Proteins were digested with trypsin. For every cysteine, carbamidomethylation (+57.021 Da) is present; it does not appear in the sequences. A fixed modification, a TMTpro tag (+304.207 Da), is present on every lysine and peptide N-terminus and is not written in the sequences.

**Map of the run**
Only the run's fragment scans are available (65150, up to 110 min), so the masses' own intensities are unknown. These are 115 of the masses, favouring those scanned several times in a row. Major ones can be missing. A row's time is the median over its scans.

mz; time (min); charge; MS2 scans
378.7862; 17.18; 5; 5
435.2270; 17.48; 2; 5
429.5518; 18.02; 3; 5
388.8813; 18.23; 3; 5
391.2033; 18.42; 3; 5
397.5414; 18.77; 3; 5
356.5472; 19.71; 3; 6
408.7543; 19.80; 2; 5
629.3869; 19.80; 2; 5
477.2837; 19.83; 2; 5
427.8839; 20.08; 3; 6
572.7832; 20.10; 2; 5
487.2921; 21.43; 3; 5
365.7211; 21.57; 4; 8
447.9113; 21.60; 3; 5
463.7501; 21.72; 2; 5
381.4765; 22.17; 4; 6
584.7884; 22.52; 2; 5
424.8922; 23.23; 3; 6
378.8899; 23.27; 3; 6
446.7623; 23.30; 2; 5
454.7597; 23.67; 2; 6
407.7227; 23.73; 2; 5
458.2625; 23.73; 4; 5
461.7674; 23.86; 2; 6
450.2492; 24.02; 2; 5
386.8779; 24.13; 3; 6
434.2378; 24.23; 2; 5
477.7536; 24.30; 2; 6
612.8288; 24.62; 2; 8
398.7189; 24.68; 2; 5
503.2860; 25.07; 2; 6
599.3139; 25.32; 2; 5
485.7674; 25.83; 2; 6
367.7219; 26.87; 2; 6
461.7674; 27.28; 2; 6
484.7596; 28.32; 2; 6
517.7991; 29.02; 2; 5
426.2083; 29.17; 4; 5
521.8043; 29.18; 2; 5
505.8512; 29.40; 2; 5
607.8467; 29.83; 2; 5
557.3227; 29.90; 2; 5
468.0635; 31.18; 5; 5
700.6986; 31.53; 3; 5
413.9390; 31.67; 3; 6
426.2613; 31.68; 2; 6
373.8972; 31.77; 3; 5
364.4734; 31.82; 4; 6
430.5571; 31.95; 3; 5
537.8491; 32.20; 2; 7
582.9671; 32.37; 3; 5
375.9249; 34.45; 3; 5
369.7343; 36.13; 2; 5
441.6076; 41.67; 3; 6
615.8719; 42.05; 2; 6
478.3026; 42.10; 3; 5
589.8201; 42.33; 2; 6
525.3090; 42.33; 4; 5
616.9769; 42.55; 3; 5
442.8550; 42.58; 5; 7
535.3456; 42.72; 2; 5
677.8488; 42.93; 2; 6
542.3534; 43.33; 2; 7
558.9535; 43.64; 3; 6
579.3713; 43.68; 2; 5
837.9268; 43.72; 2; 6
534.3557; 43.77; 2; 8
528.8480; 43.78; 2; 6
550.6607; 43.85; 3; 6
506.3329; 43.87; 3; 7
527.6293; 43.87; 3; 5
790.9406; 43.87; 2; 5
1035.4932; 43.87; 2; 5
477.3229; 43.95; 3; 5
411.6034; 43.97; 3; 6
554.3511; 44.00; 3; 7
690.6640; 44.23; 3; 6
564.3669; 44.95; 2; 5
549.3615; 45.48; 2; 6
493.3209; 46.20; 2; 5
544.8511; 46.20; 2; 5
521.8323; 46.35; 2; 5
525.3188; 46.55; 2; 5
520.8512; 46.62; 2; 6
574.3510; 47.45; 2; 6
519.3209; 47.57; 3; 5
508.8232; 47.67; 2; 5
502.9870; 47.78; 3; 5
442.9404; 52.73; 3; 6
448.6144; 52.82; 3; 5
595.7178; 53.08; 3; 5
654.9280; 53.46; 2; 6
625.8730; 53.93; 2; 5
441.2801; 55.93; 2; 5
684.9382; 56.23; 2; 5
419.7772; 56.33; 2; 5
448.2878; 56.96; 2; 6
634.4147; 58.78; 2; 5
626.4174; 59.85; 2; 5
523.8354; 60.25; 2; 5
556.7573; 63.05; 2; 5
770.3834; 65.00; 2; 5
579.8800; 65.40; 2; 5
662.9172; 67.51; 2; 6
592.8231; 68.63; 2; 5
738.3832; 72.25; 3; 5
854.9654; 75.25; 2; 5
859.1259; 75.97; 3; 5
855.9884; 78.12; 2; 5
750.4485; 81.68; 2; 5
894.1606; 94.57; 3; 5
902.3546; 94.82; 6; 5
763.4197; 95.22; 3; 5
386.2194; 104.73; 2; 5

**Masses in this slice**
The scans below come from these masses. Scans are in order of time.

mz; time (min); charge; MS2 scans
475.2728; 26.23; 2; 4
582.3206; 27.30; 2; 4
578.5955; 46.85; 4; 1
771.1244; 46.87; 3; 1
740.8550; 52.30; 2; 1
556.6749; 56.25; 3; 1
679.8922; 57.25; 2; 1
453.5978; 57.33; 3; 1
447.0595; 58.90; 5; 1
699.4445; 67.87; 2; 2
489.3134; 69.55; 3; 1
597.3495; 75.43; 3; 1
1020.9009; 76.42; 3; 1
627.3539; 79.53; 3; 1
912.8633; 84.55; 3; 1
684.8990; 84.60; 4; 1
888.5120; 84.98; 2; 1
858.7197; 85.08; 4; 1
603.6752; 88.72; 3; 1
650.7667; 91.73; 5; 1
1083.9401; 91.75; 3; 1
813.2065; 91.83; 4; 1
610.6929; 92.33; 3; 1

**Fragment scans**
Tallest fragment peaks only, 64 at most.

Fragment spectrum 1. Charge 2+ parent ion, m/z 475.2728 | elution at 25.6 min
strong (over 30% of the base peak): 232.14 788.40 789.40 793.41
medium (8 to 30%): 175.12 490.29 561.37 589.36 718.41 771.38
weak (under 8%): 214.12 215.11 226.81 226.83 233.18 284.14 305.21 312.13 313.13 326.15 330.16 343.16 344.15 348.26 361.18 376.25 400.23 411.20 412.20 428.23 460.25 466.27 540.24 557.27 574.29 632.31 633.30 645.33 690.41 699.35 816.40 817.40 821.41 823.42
Labelled peaks: 175.12 is y1 | 232.14 is y2 | 460.25 is y4 | 574.29 is y6 | 376.25 is b1 | 490.29 is b3 | 718.41 is b5 | 215.11 is y2-NH3 | 557.27 is y6-NH3 | 348.26 is a1 | 690.41 is a5 | 466.27 is p-H2O²⁺ | 343.16 is int(GGLN[+0.9840]) | 305.21 is tag ion
Putative peptide: AGGLN[+0.9840]GR
Posterior probability: 95%

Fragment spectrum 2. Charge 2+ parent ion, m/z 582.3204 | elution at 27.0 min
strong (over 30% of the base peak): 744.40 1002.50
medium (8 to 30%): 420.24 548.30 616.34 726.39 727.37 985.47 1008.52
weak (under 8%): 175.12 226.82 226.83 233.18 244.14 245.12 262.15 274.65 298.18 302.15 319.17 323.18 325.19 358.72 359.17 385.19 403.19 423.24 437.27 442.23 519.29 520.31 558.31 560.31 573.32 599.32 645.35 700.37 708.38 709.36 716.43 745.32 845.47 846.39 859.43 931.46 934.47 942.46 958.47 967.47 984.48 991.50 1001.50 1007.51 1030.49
Labelled peaks: 175.12 is y1 | 262.15 is y2 | 319.17 is y3 | 519.29 is y5 | 616.34 is y6 | 744.40 is y7 | 420.24 is b1 | 548.30 is b2 | 645.35 is b3 | 845.47 is b5 | 244.14 is y2-H2O | 245.12 is y2-NH3 | 302.15 is y3-NH3 | 403.19 is y4-NH3 | 599.32 is y6-NH3 | 726.39 is y7-H2O | 727.37 is y7-NH3 | 520.31 is a2 | 573.32 is p-H2O²⁺ | 298.18 is int(PVT) | 325.19 is int(QPV) | 442.23 is int(PVTGS)
Putative peptide: DQPVTGSR
Posterior probability: 99%

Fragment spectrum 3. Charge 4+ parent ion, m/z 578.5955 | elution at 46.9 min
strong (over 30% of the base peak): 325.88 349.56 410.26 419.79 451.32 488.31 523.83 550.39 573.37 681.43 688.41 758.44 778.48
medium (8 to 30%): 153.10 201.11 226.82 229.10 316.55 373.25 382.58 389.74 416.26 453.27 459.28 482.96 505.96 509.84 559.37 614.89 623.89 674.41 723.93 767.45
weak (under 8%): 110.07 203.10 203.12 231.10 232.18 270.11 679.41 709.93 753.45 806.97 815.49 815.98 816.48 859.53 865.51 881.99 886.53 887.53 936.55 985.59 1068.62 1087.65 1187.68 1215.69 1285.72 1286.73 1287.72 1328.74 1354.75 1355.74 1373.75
Labelled peaks: 451.32 is y1 | 550.39 is y2 | 681.43 is y3 | 778.48 is y4 | 389.74 is y4²⁺ | 865.51 is y5 | 936.55 is y6 | 419.79 is b2²⁺ | 488.31 is b3²⁺ | 325.88 is b3³⁺ | 523.83 is b4²⁺ | 349.56 is b4³⁺ | 573.37 is b5²⁺ | 382.58 is b5³⁺ | 623.89 is b6²⁺ | 416.26 is b6³⁺ | 688.41 is b7²⁺ | 459.28 is b7³⁺ | 723.93 is b8²⁺ | 482.96 is b8³⁺ | 767.45 is b9²⁺ | 815.98 is b10²⁺ | 614.89 is b6-H2O²⁺ | 679.41 is b7-H2O²⁺ | 758.44 is b9-H2O²⁺ | 806.97 is b10-H2O²⁺ | 201.11 is int(PM-CO) | 203.10 is int(TE-CO) | 229.10 is int(PM) | 231.10 is int(TE) | 110.07 is imm(H)
Putative peptide: TKHAVTEASPMVK
Posterior probability: 99%

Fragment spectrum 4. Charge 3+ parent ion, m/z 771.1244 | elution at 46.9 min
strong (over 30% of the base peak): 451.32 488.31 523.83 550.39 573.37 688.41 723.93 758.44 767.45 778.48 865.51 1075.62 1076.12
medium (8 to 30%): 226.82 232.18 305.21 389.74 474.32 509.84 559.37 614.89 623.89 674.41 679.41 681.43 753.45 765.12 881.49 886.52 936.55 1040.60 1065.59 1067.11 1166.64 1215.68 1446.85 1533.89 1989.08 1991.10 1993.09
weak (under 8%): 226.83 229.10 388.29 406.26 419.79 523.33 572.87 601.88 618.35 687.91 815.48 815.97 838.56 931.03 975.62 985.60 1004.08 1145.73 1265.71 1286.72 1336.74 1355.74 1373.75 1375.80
The same neutral mass as scan 3, in a different charge state and at about the same time. The peaks in common include that scan's b10²⁺, y1, y2, y3, y4, y4²⁺, y5 and y6.
Labelled peaks: 451.32 is y1 | 550.39 is y2 | 681.43 is y3 | 778.48 is y4 | 389.74 is y4²⁺ | 865.51 is y5 | 936.55 is y6 | 1065.59 is y7 | 1166.64 is y8 | 1265.71 is y9 | 1336.74 is y10 | 406.26 is b1 | 838.56 is b2 | 419.79 is b2²⁺ | 975.62 is b3 | 488.31 is b3²⁺ | 523.83 is b4²⁺ | 1145.73 is b5 | 573.37 is b5²⁺ | 623.89 is b6²⁺ | 688.41 is b7²⁺ | 1446.85 is b8 | 723.93 is b8²⁺ | 1533.89 is b9 | 767.45 is b9²⁺ | 815.97 is b10²⁺ | 881.49 is b11²⁺ | 931.03 is b12²⁺ | 614.89 is b6-H2O²⁺ | 679.41 is b7-H2O²⁺ | 758.44 is b9-H2O²⁺ | 765.12 is p-H2O³⁺ | 229.10 is int(PM) | 305.21 is tag ion
Putative peptide: TKHAVTEASPMVK
Posterior probability: 99%

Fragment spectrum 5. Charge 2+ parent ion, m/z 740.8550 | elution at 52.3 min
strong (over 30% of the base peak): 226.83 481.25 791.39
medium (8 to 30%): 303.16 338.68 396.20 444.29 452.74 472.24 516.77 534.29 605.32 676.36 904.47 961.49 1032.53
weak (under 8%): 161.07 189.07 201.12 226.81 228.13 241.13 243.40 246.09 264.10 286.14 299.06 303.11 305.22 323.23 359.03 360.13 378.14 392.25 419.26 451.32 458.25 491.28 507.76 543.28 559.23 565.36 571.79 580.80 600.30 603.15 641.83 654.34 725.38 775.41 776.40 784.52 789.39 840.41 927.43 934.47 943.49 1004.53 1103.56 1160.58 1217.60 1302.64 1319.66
Labelled peaks: 264.10 is y3 | 378.14 is y5 | 419.26 is b1 | 534.29 is b2 | 605.32 is b3 | 676.36 is b4 | 791.39 is b5 | 904.47 is b6 | 961.49 is b7 | 1032.53 is b8 | 1103.56 is b9 | 1160.58 is b10 | 1217.60 is b11 | 246.09 is y3-H2O | 303.11 is y4-H2O | 1004.53 is a8 | 161.07 is int(GM-CO) | 189.07 is int(GM) | 286.14 is int(DLG) | 305.22 is tag ion
Putative peptide: NDAADLGAAGGMGG
Posterior probability: 99%

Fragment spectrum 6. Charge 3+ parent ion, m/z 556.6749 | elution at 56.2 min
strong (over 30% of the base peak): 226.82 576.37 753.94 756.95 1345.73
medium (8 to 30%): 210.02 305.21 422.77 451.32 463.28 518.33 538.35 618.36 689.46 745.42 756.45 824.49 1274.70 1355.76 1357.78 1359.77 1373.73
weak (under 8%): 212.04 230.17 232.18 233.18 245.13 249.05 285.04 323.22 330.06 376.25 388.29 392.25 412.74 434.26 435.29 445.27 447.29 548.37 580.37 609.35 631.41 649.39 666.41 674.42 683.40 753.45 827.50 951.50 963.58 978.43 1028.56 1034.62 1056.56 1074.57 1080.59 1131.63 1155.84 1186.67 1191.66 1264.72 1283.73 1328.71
Labelled peaks: 451.32 is y1 | 580.37 is y2 | 824.49 is y4 | 412.74 is y4²⁺ | 376.25 is b1 | 447.29 is b2 | 518.33 is b3 | 631.41 is b4 | 422.77 is b6²⁺ | 609.35 is b9²⁺ | 827.50 is b6-NH3 | 305.21 is tag ion
Putative peptide: AAAIGRPFEK
Posterior probability: 90%

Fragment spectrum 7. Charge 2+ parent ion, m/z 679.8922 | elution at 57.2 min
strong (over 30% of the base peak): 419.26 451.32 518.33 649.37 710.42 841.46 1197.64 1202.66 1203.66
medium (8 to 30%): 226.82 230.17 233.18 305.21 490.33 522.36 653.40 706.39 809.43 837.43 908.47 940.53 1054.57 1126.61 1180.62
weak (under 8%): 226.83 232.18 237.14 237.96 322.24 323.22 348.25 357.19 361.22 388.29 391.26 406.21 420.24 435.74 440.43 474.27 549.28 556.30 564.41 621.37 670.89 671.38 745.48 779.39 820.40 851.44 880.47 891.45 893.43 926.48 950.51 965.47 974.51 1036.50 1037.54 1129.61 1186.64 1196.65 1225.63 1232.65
Labelled peaks: 451.32 is y1 | 522.36 is y2 | 653.40 is y3 | 710.42 is y4 | 841.46 is y5 | 940.53 is y6 | 419.26 is b1 | 518.33 is b2 | 649.37 is b3 | 706.39 is b4 | 837.43 is b5 | 908.47 is b6 | 820.40 is b5-NH3 | 891.45 is b6-NH3 | 391.26 is a1 | 490.33 is a2 | 621.37 is a3 | 809.43 is a5 | 880.47 is a6 | 670.89 is p-H2O²⁺ | 671.38 is p-NH3²⁺ | 305.21 is tag ion
Putative peptide: NVMGMAK
Posterior probability: 99%

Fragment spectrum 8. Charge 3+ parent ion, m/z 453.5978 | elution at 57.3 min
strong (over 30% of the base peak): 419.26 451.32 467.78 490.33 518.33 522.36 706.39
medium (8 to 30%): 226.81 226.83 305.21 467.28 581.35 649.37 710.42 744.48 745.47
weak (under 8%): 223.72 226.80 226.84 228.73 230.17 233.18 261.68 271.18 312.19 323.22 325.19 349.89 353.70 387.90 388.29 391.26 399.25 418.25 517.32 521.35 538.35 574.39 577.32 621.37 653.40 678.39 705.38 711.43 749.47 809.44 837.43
The same neutral mass as scan 7, at another charge and at about the same time. The peaks in common include that scan's b2, b3, b4, b5, y1, y2, y3 and y4.
Labelled peaks: 451.32 is y1 | 522.36 is y2 | 261.68 is y2²⁺ | 653.40 is y3 | 710.42 is y4 | 419.26 is b1 | 518.33 is b2 | 649.37 is b3 | 706.39 is b4 | 837.43 is b5 | 391.26 is a1 | 490.33 is a2 | 621.37 is a3 | 678.39 is a4 | 809.44 is a5 | 305.21 is tag ion
Putative peptide: NVMGMAK
Posterior probability: 99%

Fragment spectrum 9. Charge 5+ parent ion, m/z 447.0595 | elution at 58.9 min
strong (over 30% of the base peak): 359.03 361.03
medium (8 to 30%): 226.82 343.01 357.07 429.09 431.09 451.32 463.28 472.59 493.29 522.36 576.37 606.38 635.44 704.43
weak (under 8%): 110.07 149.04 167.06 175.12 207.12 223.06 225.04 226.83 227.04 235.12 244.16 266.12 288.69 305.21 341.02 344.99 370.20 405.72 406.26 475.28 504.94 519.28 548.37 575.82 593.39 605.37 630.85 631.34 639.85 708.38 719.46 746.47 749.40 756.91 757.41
Labelled peaks: 175.12 is y1 | 244.16 is y4²⁺ | 370.20 is y6²⁺ | 405.72 is y7²⁺ | 519.28 is y9²⁺ | 575.82 is y10²⁺ | 639.85 is y11²⁺ | 708.38 is y12²⁺ | 472.59 is y12³⁺ | 756.91 is y13²⁺ | 504.94 is y13³⁺ | 406.26 is b1 | 493.29 is b2 | 606.38 is b3 | 719.46 is b4 | 630.85 is y11-H2O²⁺ | 631.34 is y11-NH3²⁺ | 475.28 is b2-H2O | 110.07 is imm(H) | 305.21 is tag ion | 757.41 is y13²⁺ isotope
Putative peptide: TSLIPHQLNIAHDVGRR
Posterior probability: 99%

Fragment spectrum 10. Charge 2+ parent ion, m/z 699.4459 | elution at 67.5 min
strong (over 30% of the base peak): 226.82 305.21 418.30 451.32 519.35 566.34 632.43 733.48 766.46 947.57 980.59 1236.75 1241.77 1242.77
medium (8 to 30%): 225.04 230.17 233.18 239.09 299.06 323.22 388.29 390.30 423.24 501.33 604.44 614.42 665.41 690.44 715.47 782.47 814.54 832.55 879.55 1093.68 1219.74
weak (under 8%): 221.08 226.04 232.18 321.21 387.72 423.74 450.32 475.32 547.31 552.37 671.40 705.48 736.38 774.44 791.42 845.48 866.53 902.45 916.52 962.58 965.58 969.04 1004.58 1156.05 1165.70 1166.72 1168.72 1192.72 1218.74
Labelled peaks: 451.32 is y1 | 566.34 is y2 | 665.41 is y3 | 766.46 is y4 | 879.55 is y5 | 980.59 is y6 | 418.30 is b1 | 519.35 is b2 | 632.43 is b3 | 733.48 is b4 | 832.55 is b5 | 947.57 is b6 | 962.58 is y6-H2O | 501.33 is b2-H2O | 614.42 is b3-H2O | 715.47 is b4-H2O | 814.54 is b5-H2O | 390.30 is a1 | 604.44 is a3 | 705.48 is a4 | 690.44 is p-H2O²⁺ | 305.21 is tag ion
Putative peptide: LTITVDK
Posterior probability: 99%

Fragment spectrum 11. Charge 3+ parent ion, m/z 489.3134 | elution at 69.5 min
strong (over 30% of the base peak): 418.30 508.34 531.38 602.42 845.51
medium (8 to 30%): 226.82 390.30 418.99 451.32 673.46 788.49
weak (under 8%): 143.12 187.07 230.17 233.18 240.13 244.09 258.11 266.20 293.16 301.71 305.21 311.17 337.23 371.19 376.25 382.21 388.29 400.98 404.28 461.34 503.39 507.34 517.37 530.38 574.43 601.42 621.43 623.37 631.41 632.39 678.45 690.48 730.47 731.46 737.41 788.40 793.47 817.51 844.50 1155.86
Labelled peaks: 451.32 is y1 | 508.34 is y2 | 621.43 is y3 | 678.45 is y4 | 793.47 is y5 | 418.30 is b1 | 531.38 is b2 | 602.42 is b3 | 673.46 is b4 | 788.49 is b5 | 845.51 is b6 | 390.30 is a1 | 503.39 is a2 | 574.43 is a3 | 817.51 is a6 | 187.07 is int(AN[+0.9840]) | 244.09 is int(AN[+0.9840]G) | 258.11 is int(AAN[+0.9840]) | 371.19 is int(LAAN[+0.9840]) | 305.21 is tag ion
Putative peptide: ILAAN[+0.9840]GIGK
Posterior probability: 99%

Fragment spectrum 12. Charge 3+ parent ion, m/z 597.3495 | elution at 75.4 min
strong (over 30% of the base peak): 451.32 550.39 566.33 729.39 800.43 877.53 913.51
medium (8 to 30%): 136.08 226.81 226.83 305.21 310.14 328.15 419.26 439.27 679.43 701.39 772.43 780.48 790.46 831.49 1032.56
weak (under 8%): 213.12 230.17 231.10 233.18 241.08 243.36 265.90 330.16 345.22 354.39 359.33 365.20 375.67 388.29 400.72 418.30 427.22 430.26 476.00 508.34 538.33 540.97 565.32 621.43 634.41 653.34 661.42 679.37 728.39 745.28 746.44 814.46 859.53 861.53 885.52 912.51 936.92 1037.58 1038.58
Labelled peaks: 451.32 is y1 | 550.39 is y2 | 679.43 is y3 | 780.48 is y4 | 877.53 is y5 | 439.27 is y5²⁺ | 419.26 is b1 | 566.33 is b2 | 729.39 is b3 | 800.43 is b4 | 913.51 is b5 | 661.42 is y3-H2O | 859.53 is y5-H2O | 430.26 is y5-H2O²⁺ | 538.33 is a2 | 701.39 is a3 | 772.43 is a4 | 885.52 is a5 | 231.10 is int(TE) | 310.14 is int(PTE-H2O) | 328.15 is int(PTE) | 330.16 is int(TEV) | 427.22 is int(PTEV) | 136.08 is imm(Y) | 305.21 is tag ion
Putative peptide: NFYALPTEVK
Posterior probability: 99%

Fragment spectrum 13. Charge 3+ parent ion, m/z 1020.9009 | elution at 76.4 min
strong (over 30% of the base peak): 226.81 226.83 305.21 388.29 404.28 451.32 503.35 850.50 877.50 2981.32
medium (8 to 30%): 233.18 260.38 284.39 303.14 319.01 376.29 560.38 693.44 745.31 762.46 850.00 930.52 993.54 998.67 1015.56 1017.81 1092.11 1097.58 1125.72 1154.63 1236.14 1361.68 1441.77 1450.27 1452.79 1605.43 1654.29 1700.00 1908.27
Labelled peaks: 451.32 is y1 | 1125.72 is y4 | 693.44 is y6²⁺ | 850.00 is y9²⁺ | 1092.11 is y13²⁺ | 404.28 is b1 | 503.35 is b2 | 560.38 is b3 | 877.50 is b6 | 1097.58 is b8 | 1361.68 is b10 | 376.29 is a1 | 305.21 is tag ion | 850.50 is y9²⁺ isotope
Putative peptide: VVGTTN[+0.9840]GYTYPTDFLQNKK selected as M+1
Posterior probability: 90%

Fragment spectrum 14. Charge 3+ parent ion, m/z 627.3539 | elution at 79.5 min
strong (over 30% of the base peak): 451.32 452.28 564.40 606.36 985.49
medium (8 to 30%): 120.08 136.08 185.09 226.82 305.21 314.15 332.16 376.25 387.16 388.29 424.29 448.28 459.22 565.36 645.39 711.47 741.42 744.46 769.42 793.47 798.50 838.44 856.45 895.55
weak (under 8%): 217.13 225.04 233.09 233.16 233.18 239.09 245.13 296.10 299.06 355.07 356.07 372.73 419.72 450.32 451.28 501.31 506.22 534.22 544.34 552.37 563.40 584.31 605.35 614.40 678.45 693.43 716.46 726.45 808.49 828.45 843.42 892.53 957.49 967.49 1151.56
Labelled peaks: 451.32 is y1 | 564.40 is y2 | 711.47 is y3 | 798.50 is y4 | 895.55 is y5 | 448.28 is y5²⁺ | 452.28 is b1 | 606.36 is b3 | 769.42 is b4 | 856.45 is b5 | 985.49 is b6 | 838.44 is b5-H2O | 967.49 is b6-H2O | 1151.56 is b8-H2O | 424.29 is a1 | 741.42 is a4 | 828.45 is a5 | 957.49 is a6 | 185.09 is int(PS) | 314.15 is int(PSF-H2O) | 332.16 is int(PSF) | 534.22 is int(PGYSE) | 120.08 is imm(F) | 136.08 is imm(Y) | 305.21 is tag ion
Putative peptide: FPGYSEPSFIK
Posterior probability: 99%

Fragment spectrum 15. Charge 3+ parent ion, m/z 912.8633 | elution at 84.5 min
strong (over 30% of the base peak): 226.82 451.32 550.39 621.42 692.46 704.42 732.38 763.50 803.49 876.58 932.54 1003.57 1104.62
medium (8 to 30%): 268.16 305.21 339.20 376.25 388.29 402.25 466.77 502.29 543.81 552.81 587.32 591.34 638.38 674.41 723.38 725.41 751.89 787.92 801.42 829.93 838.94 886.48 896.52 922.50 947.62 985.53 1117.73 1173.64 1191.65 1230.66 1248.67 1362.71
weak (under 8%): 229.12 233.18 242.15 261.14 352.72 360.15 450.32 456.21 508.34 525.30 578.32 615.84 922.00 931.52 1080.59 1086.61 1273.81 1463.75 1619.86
Labelled peaks: 451.32 is y1 | 550.39 is y2 | 621.42 is y3 | 692.46 is y4 | 763.50 is y5 | 876.58 is y6 | 947.62 is y7 | 1117.73 is y9 | 1273.81 is y11 | 376.25 is b1 | 591.34 is b4 | 704.42 is b5 | 803.49 is b6 | 932.54 is b7 | 1003.57 is b8 | 1104.62 is b9 | 1191.65 is b10 | 1248.67 is b11 | 1362.71 is b12 | 1463.75 is b13 | 1619.86 is b15 | 1086.61 is b9-H2O | 1173.64 is b10-H2O | 1230.66 is b11-H2O | 229.12 is int(VE) | 242.15 is int(GLA) | 360.15 is int(TSGN) | 305.21 is tag ion
Putative peptide: AGGTIVEATSGNTGVGLALAAAVK
Posterior probability: 99%

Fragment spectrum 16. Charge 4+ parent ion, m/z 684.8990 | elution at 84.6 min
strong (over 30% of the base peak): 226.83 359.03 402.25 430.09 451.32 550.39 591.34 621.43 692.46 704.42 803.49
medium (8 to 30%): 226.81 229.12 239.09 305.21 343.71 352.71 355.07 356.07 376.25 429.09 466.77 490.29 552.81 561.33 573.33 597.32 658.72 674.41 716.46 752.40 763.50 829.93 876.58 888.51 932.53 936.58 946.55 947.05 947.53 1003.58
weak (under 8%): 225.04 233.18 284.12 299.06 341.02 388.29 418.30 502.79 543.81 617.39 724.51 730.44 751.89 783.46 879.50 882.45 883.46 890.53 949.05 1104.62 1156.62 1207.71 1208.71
The same neutral mass as scan 15, in a different charge state and at about the same time. The peaks in common include scan 15's b8, b9, y1, y2, y3, y4, y5 and y6.
Labelled peaks: 451.32 is y1 | 550.39 is y2 | 621.43 is y3 | 692.46 is y4 | 763.50 is y5 | 876.58 is y6 | 376.25 is b1 | 490.29 is b3 | 591.34 is b4 | 704.42 is b5 | 803.49 is b6 | 932.53 is b7 | 1003.58 is b8 | 1104.62 is b9 | 573.33 is b4-H2O | 229.12 is int(VE) | 305.21 is tag ion
Putative peptide: AGGTIVEATSGNTGVGLALAAAVK
Posterior probability: 99%

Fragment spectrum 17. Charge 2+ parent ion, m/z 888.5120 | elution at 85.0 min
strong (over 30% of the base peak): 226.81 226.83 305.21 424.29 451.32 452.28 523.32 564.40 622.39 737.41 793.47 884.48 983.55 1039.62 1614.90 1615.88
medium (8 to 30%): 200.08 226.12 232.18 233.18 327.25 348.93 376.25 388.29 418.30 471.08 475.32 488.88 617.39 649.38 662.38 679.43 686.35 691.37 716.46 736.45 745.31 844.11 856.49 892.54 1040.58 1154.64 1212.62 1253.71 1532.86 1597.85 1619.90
Labelled peaks: 451.32 is y1 | 564.40 is y2 | 679.43 is y3 | 736.45 is y4 | 793.47 is y5 | 892.54 is y6 | 1039.62 is y7 | 1154.64 is y8 | 1253.71 is y9 | 452.28 is b1 | 523.32 is b2 | 622.39 is b3 | 737.41 is b4 | 884.48 is b5 | 983.55 is b6 | 1040.58 is b7 | 1212.62 is b9 | 424.29 is a1 | 856.49 is a5 | 305.21 is tag ion
Putative peptide: FAVDFVGGDLK
Posterior probability: 99%

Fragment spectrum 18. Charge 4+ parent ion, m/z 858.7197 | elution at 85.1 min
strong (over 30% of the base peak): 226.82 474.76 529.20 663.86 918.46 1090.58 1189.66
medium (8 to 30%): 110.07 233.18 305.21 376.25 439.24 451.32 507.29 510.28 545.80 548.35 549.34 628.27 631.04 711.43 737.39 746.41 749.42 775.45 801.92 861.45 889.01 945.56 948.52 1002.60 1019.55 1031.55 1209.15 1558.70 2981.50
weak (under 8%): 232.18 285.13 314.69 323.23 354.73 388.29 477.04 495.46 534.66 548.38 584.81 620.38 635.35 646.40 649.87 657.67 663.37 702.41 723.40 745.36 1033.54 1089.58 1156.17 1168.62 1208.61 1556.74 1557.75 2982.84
Labelled peaks: 746.41 is y8 | 861.45 is y9 | 918.46 is y10 | 1031.55 is y11 | 1168.62 is y12 | 584.81 is y12²⁺ | 549.34 is b2 | 548.35 is b4²⁺ | 646.40 is b6²⁺ | 775.45 is b8²⁺ | 889.01 is b10²⁺ | 945.56 is b11²⁺ | 702.41 is b7-NH3²⁺ | 110.07 is imm(H) | 305.21 is tag ion
Putative peptide: MLNKPVEELNIITCHLGN[+0.9840]GGSVSAIR
Posterior probability: 90%

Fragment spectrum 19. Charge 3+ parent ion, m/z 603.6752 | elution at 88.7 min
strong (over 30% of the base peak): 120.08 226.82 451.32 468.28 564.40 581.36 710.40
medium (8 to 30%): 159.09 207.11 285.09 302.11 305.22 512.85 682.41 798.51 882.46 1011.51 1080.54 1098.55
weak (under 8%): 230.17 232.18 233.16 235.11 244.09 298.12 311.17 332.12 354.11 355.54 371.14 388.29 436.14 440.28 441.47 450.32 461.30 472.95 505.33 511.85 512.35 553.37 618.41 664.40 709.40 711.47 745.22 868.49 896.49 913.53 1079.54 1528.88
Labelled peaks: 451.32 is y1 | 564.40 is y2 | 711.47 is y3 | 798.51 is y4 | 913.53 is y5 | 468.28 is b1 | 581.36 is b2 | 710.40 is b3 | 896.49 is b4 | 1011.51 is b5 | 1098.55 is b6 | 1080.54 is b6-H2O | 440.28 is a1 | 553.37 is a2 | 682.41 is a3 | 868.49 is a4 | 207.11 is int(SF-CO) | 235.11 is int(SF) | 302.11 is int(WN[+0.9840]) | 120.08 is imm(F) | 159.09 is imm(W) | 305.22 is tag ion
Putative peptide: YLEWN[+0.9840]SFLK
Posterior probability: 99%

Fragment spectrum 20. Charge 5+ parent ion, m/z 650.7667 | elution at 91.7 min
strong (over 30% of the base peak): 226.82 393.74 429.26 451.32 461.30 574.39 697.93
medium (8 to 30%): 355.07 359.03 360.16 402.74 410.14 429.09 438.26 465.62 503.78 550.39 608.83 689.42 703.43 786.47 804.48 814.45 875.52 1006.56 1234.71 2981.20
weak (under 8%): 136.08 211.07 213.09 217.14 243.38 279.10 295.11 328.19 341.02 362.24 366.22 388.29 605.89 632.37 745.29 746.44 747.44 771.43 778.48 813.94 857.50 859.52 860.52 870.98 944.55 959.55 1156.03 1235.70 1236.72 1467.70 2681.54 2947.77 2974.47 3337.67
Labelled peaks: 451.32 is y1 | 550.39 is y2 | 778.48 is y4 | 605.89 is y5²⁺ | 697.93 is y7²⁺ | 465.62 is y7³⁺ | 362.24 is b1 | 461.30 is b2 | 574.39 is b3 | 703.43 is b4 | 804.48 is b5 | 875.52 is b6 | 1006.56 is b7 | 689.42 is y7-NH3²⁺ | 786.47 is b5-H2O | 857.50 is b6-H2O | 279.10 is int(YD) | 295.11 is int(MY) | 328.19 is int(LDV) | 360.16 is int(MLD) | 410.14 is int(MYD) | 944.55 is int(PSKNNV) | 136.08 is imm(Y)
Putative peptide: GVLETAMLDVMYDIPSKNNVK
Posterior probability: 99%

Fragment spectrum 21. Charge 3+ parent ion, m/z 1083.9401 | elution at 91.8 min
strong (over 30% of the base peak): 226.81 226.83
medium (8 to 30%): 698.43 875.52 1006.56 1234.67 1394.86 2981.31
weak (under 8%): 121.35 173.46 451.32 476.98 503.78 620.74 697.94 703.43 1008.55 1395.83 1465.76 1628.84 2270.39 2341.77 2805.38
The same neutral mass as scan 20, at another charge and at about the same time. The peaks in common include scan 20's b4, b6, b7, y1 and y7²⁺.
Labelled peaks: 451.32 is y1 | 1394.86 is y7 | 697.94 is y7²⁺ | 703.43 is b4 | 875.52 is b6 | 1006.56 is b7 | 1234.67 is b9 | 698.43 is y7²⁺ isotope
Putative peptide: GVLETAMLDVMYDIPSKNNVK
Posterior probability: 90%

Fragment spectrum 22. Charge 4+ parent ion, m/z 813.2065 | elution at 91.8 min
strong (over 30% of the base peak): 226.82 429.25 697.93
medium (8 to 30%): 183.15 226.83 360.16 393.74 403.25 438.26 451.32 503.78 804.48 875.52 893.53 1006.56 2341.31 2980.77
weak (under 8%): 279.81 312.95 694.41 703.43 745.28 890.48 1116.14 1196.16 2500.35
The same neutral mass as scan 20, at another charge and at about the same time. Recurring here: that scan's b4, b5, b6, b7, y1 and y7²⁺.
Labelled peaks: 451.32 is y1 | 697.93 is y7²⁺ | 893.53 is y10²⁺ | 703.43 is b4 | 804.48 is b5 | 875.52 is b6 | 1006.56 is b7 | 360.16 is int(MLD)
Putative peptide: GVLETAMLDVMYDIPSKNNVK
Posterior probability: 90%

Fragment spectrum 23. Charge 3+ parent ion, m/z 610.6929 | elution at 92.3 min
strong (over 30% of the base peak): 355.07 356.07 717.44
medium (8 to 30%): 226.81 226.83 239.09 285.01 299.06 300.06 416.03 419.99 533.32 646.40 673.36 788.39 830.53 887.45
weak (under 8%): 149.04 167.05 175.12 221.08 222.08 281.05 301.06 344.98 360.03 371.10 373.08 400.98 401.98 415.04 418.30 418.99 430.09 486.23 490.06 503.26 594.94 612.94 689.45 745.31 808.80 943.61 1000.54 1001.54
Labelled peaks: 175.12 is y1 | 503.26 is y4 | 673.36 is y6 | 788.39 is y7 | 887.45 is y8 | 1000.54 is y9 | 418.30 is b1 | 533.32 is b2 | 646.40 is b3 | 717.44 is b4 | 830.53 is b5 | 943.61 is b6 | 486.23 is y4-NH3 | 689.45 is a4
Putative peptide: LDLALLVDGLQAER
Posterior probability: 99%

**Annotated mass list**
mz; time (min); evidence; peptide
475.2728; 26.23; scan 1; AGGLN[+0.9840]GR
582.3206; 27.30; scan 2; DQPVTGSR
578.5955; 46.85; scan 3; TKHAVTEASPMVK
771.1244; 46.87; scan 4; TKHAVTEASPMVK
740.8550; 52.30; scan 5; NDAADLGAAGGMGG
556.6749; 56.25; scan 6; AAAIGRPFEK
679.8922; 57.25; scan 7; NVMGMAK
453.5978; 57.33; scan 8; NVMGMAK
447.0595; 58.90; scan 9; TSLIPHQLNIAHDVGRR
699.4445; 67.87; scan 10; LTITVDK
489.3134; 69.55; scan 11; ILAAN[+0.9840]GIGK
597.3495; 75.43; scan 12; NFYALPTEVK
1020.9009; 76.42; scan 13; VVGTTN[+0.9840]GYTYPTDFLQNKK selected as M+1
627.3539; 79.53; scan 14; FPGYSEPSFIK
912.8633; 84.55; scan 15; AGGTIVEATSGNTGVGLALAAAVK
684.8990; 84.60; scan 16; AGGTIVEATSGNTGVGLALAAAVK
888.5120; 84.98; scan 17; FAVDFVGGDLK
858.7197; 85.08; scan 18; MLNKPVEELNIITCHLGN[+0.9840]GGSVSAIR
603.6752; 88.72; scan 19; YLEWN[+0.9840]SFLK
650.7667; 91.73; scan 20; GVLETAMLDVMYDIPSKNNVK
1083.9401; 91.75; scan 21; GVLETAMLDVMYDIPSKNNVK
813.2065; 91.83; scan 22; GVLETAMLDVMYDIPSKNNVK
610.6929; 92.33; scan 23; LDLALLVDGLQAER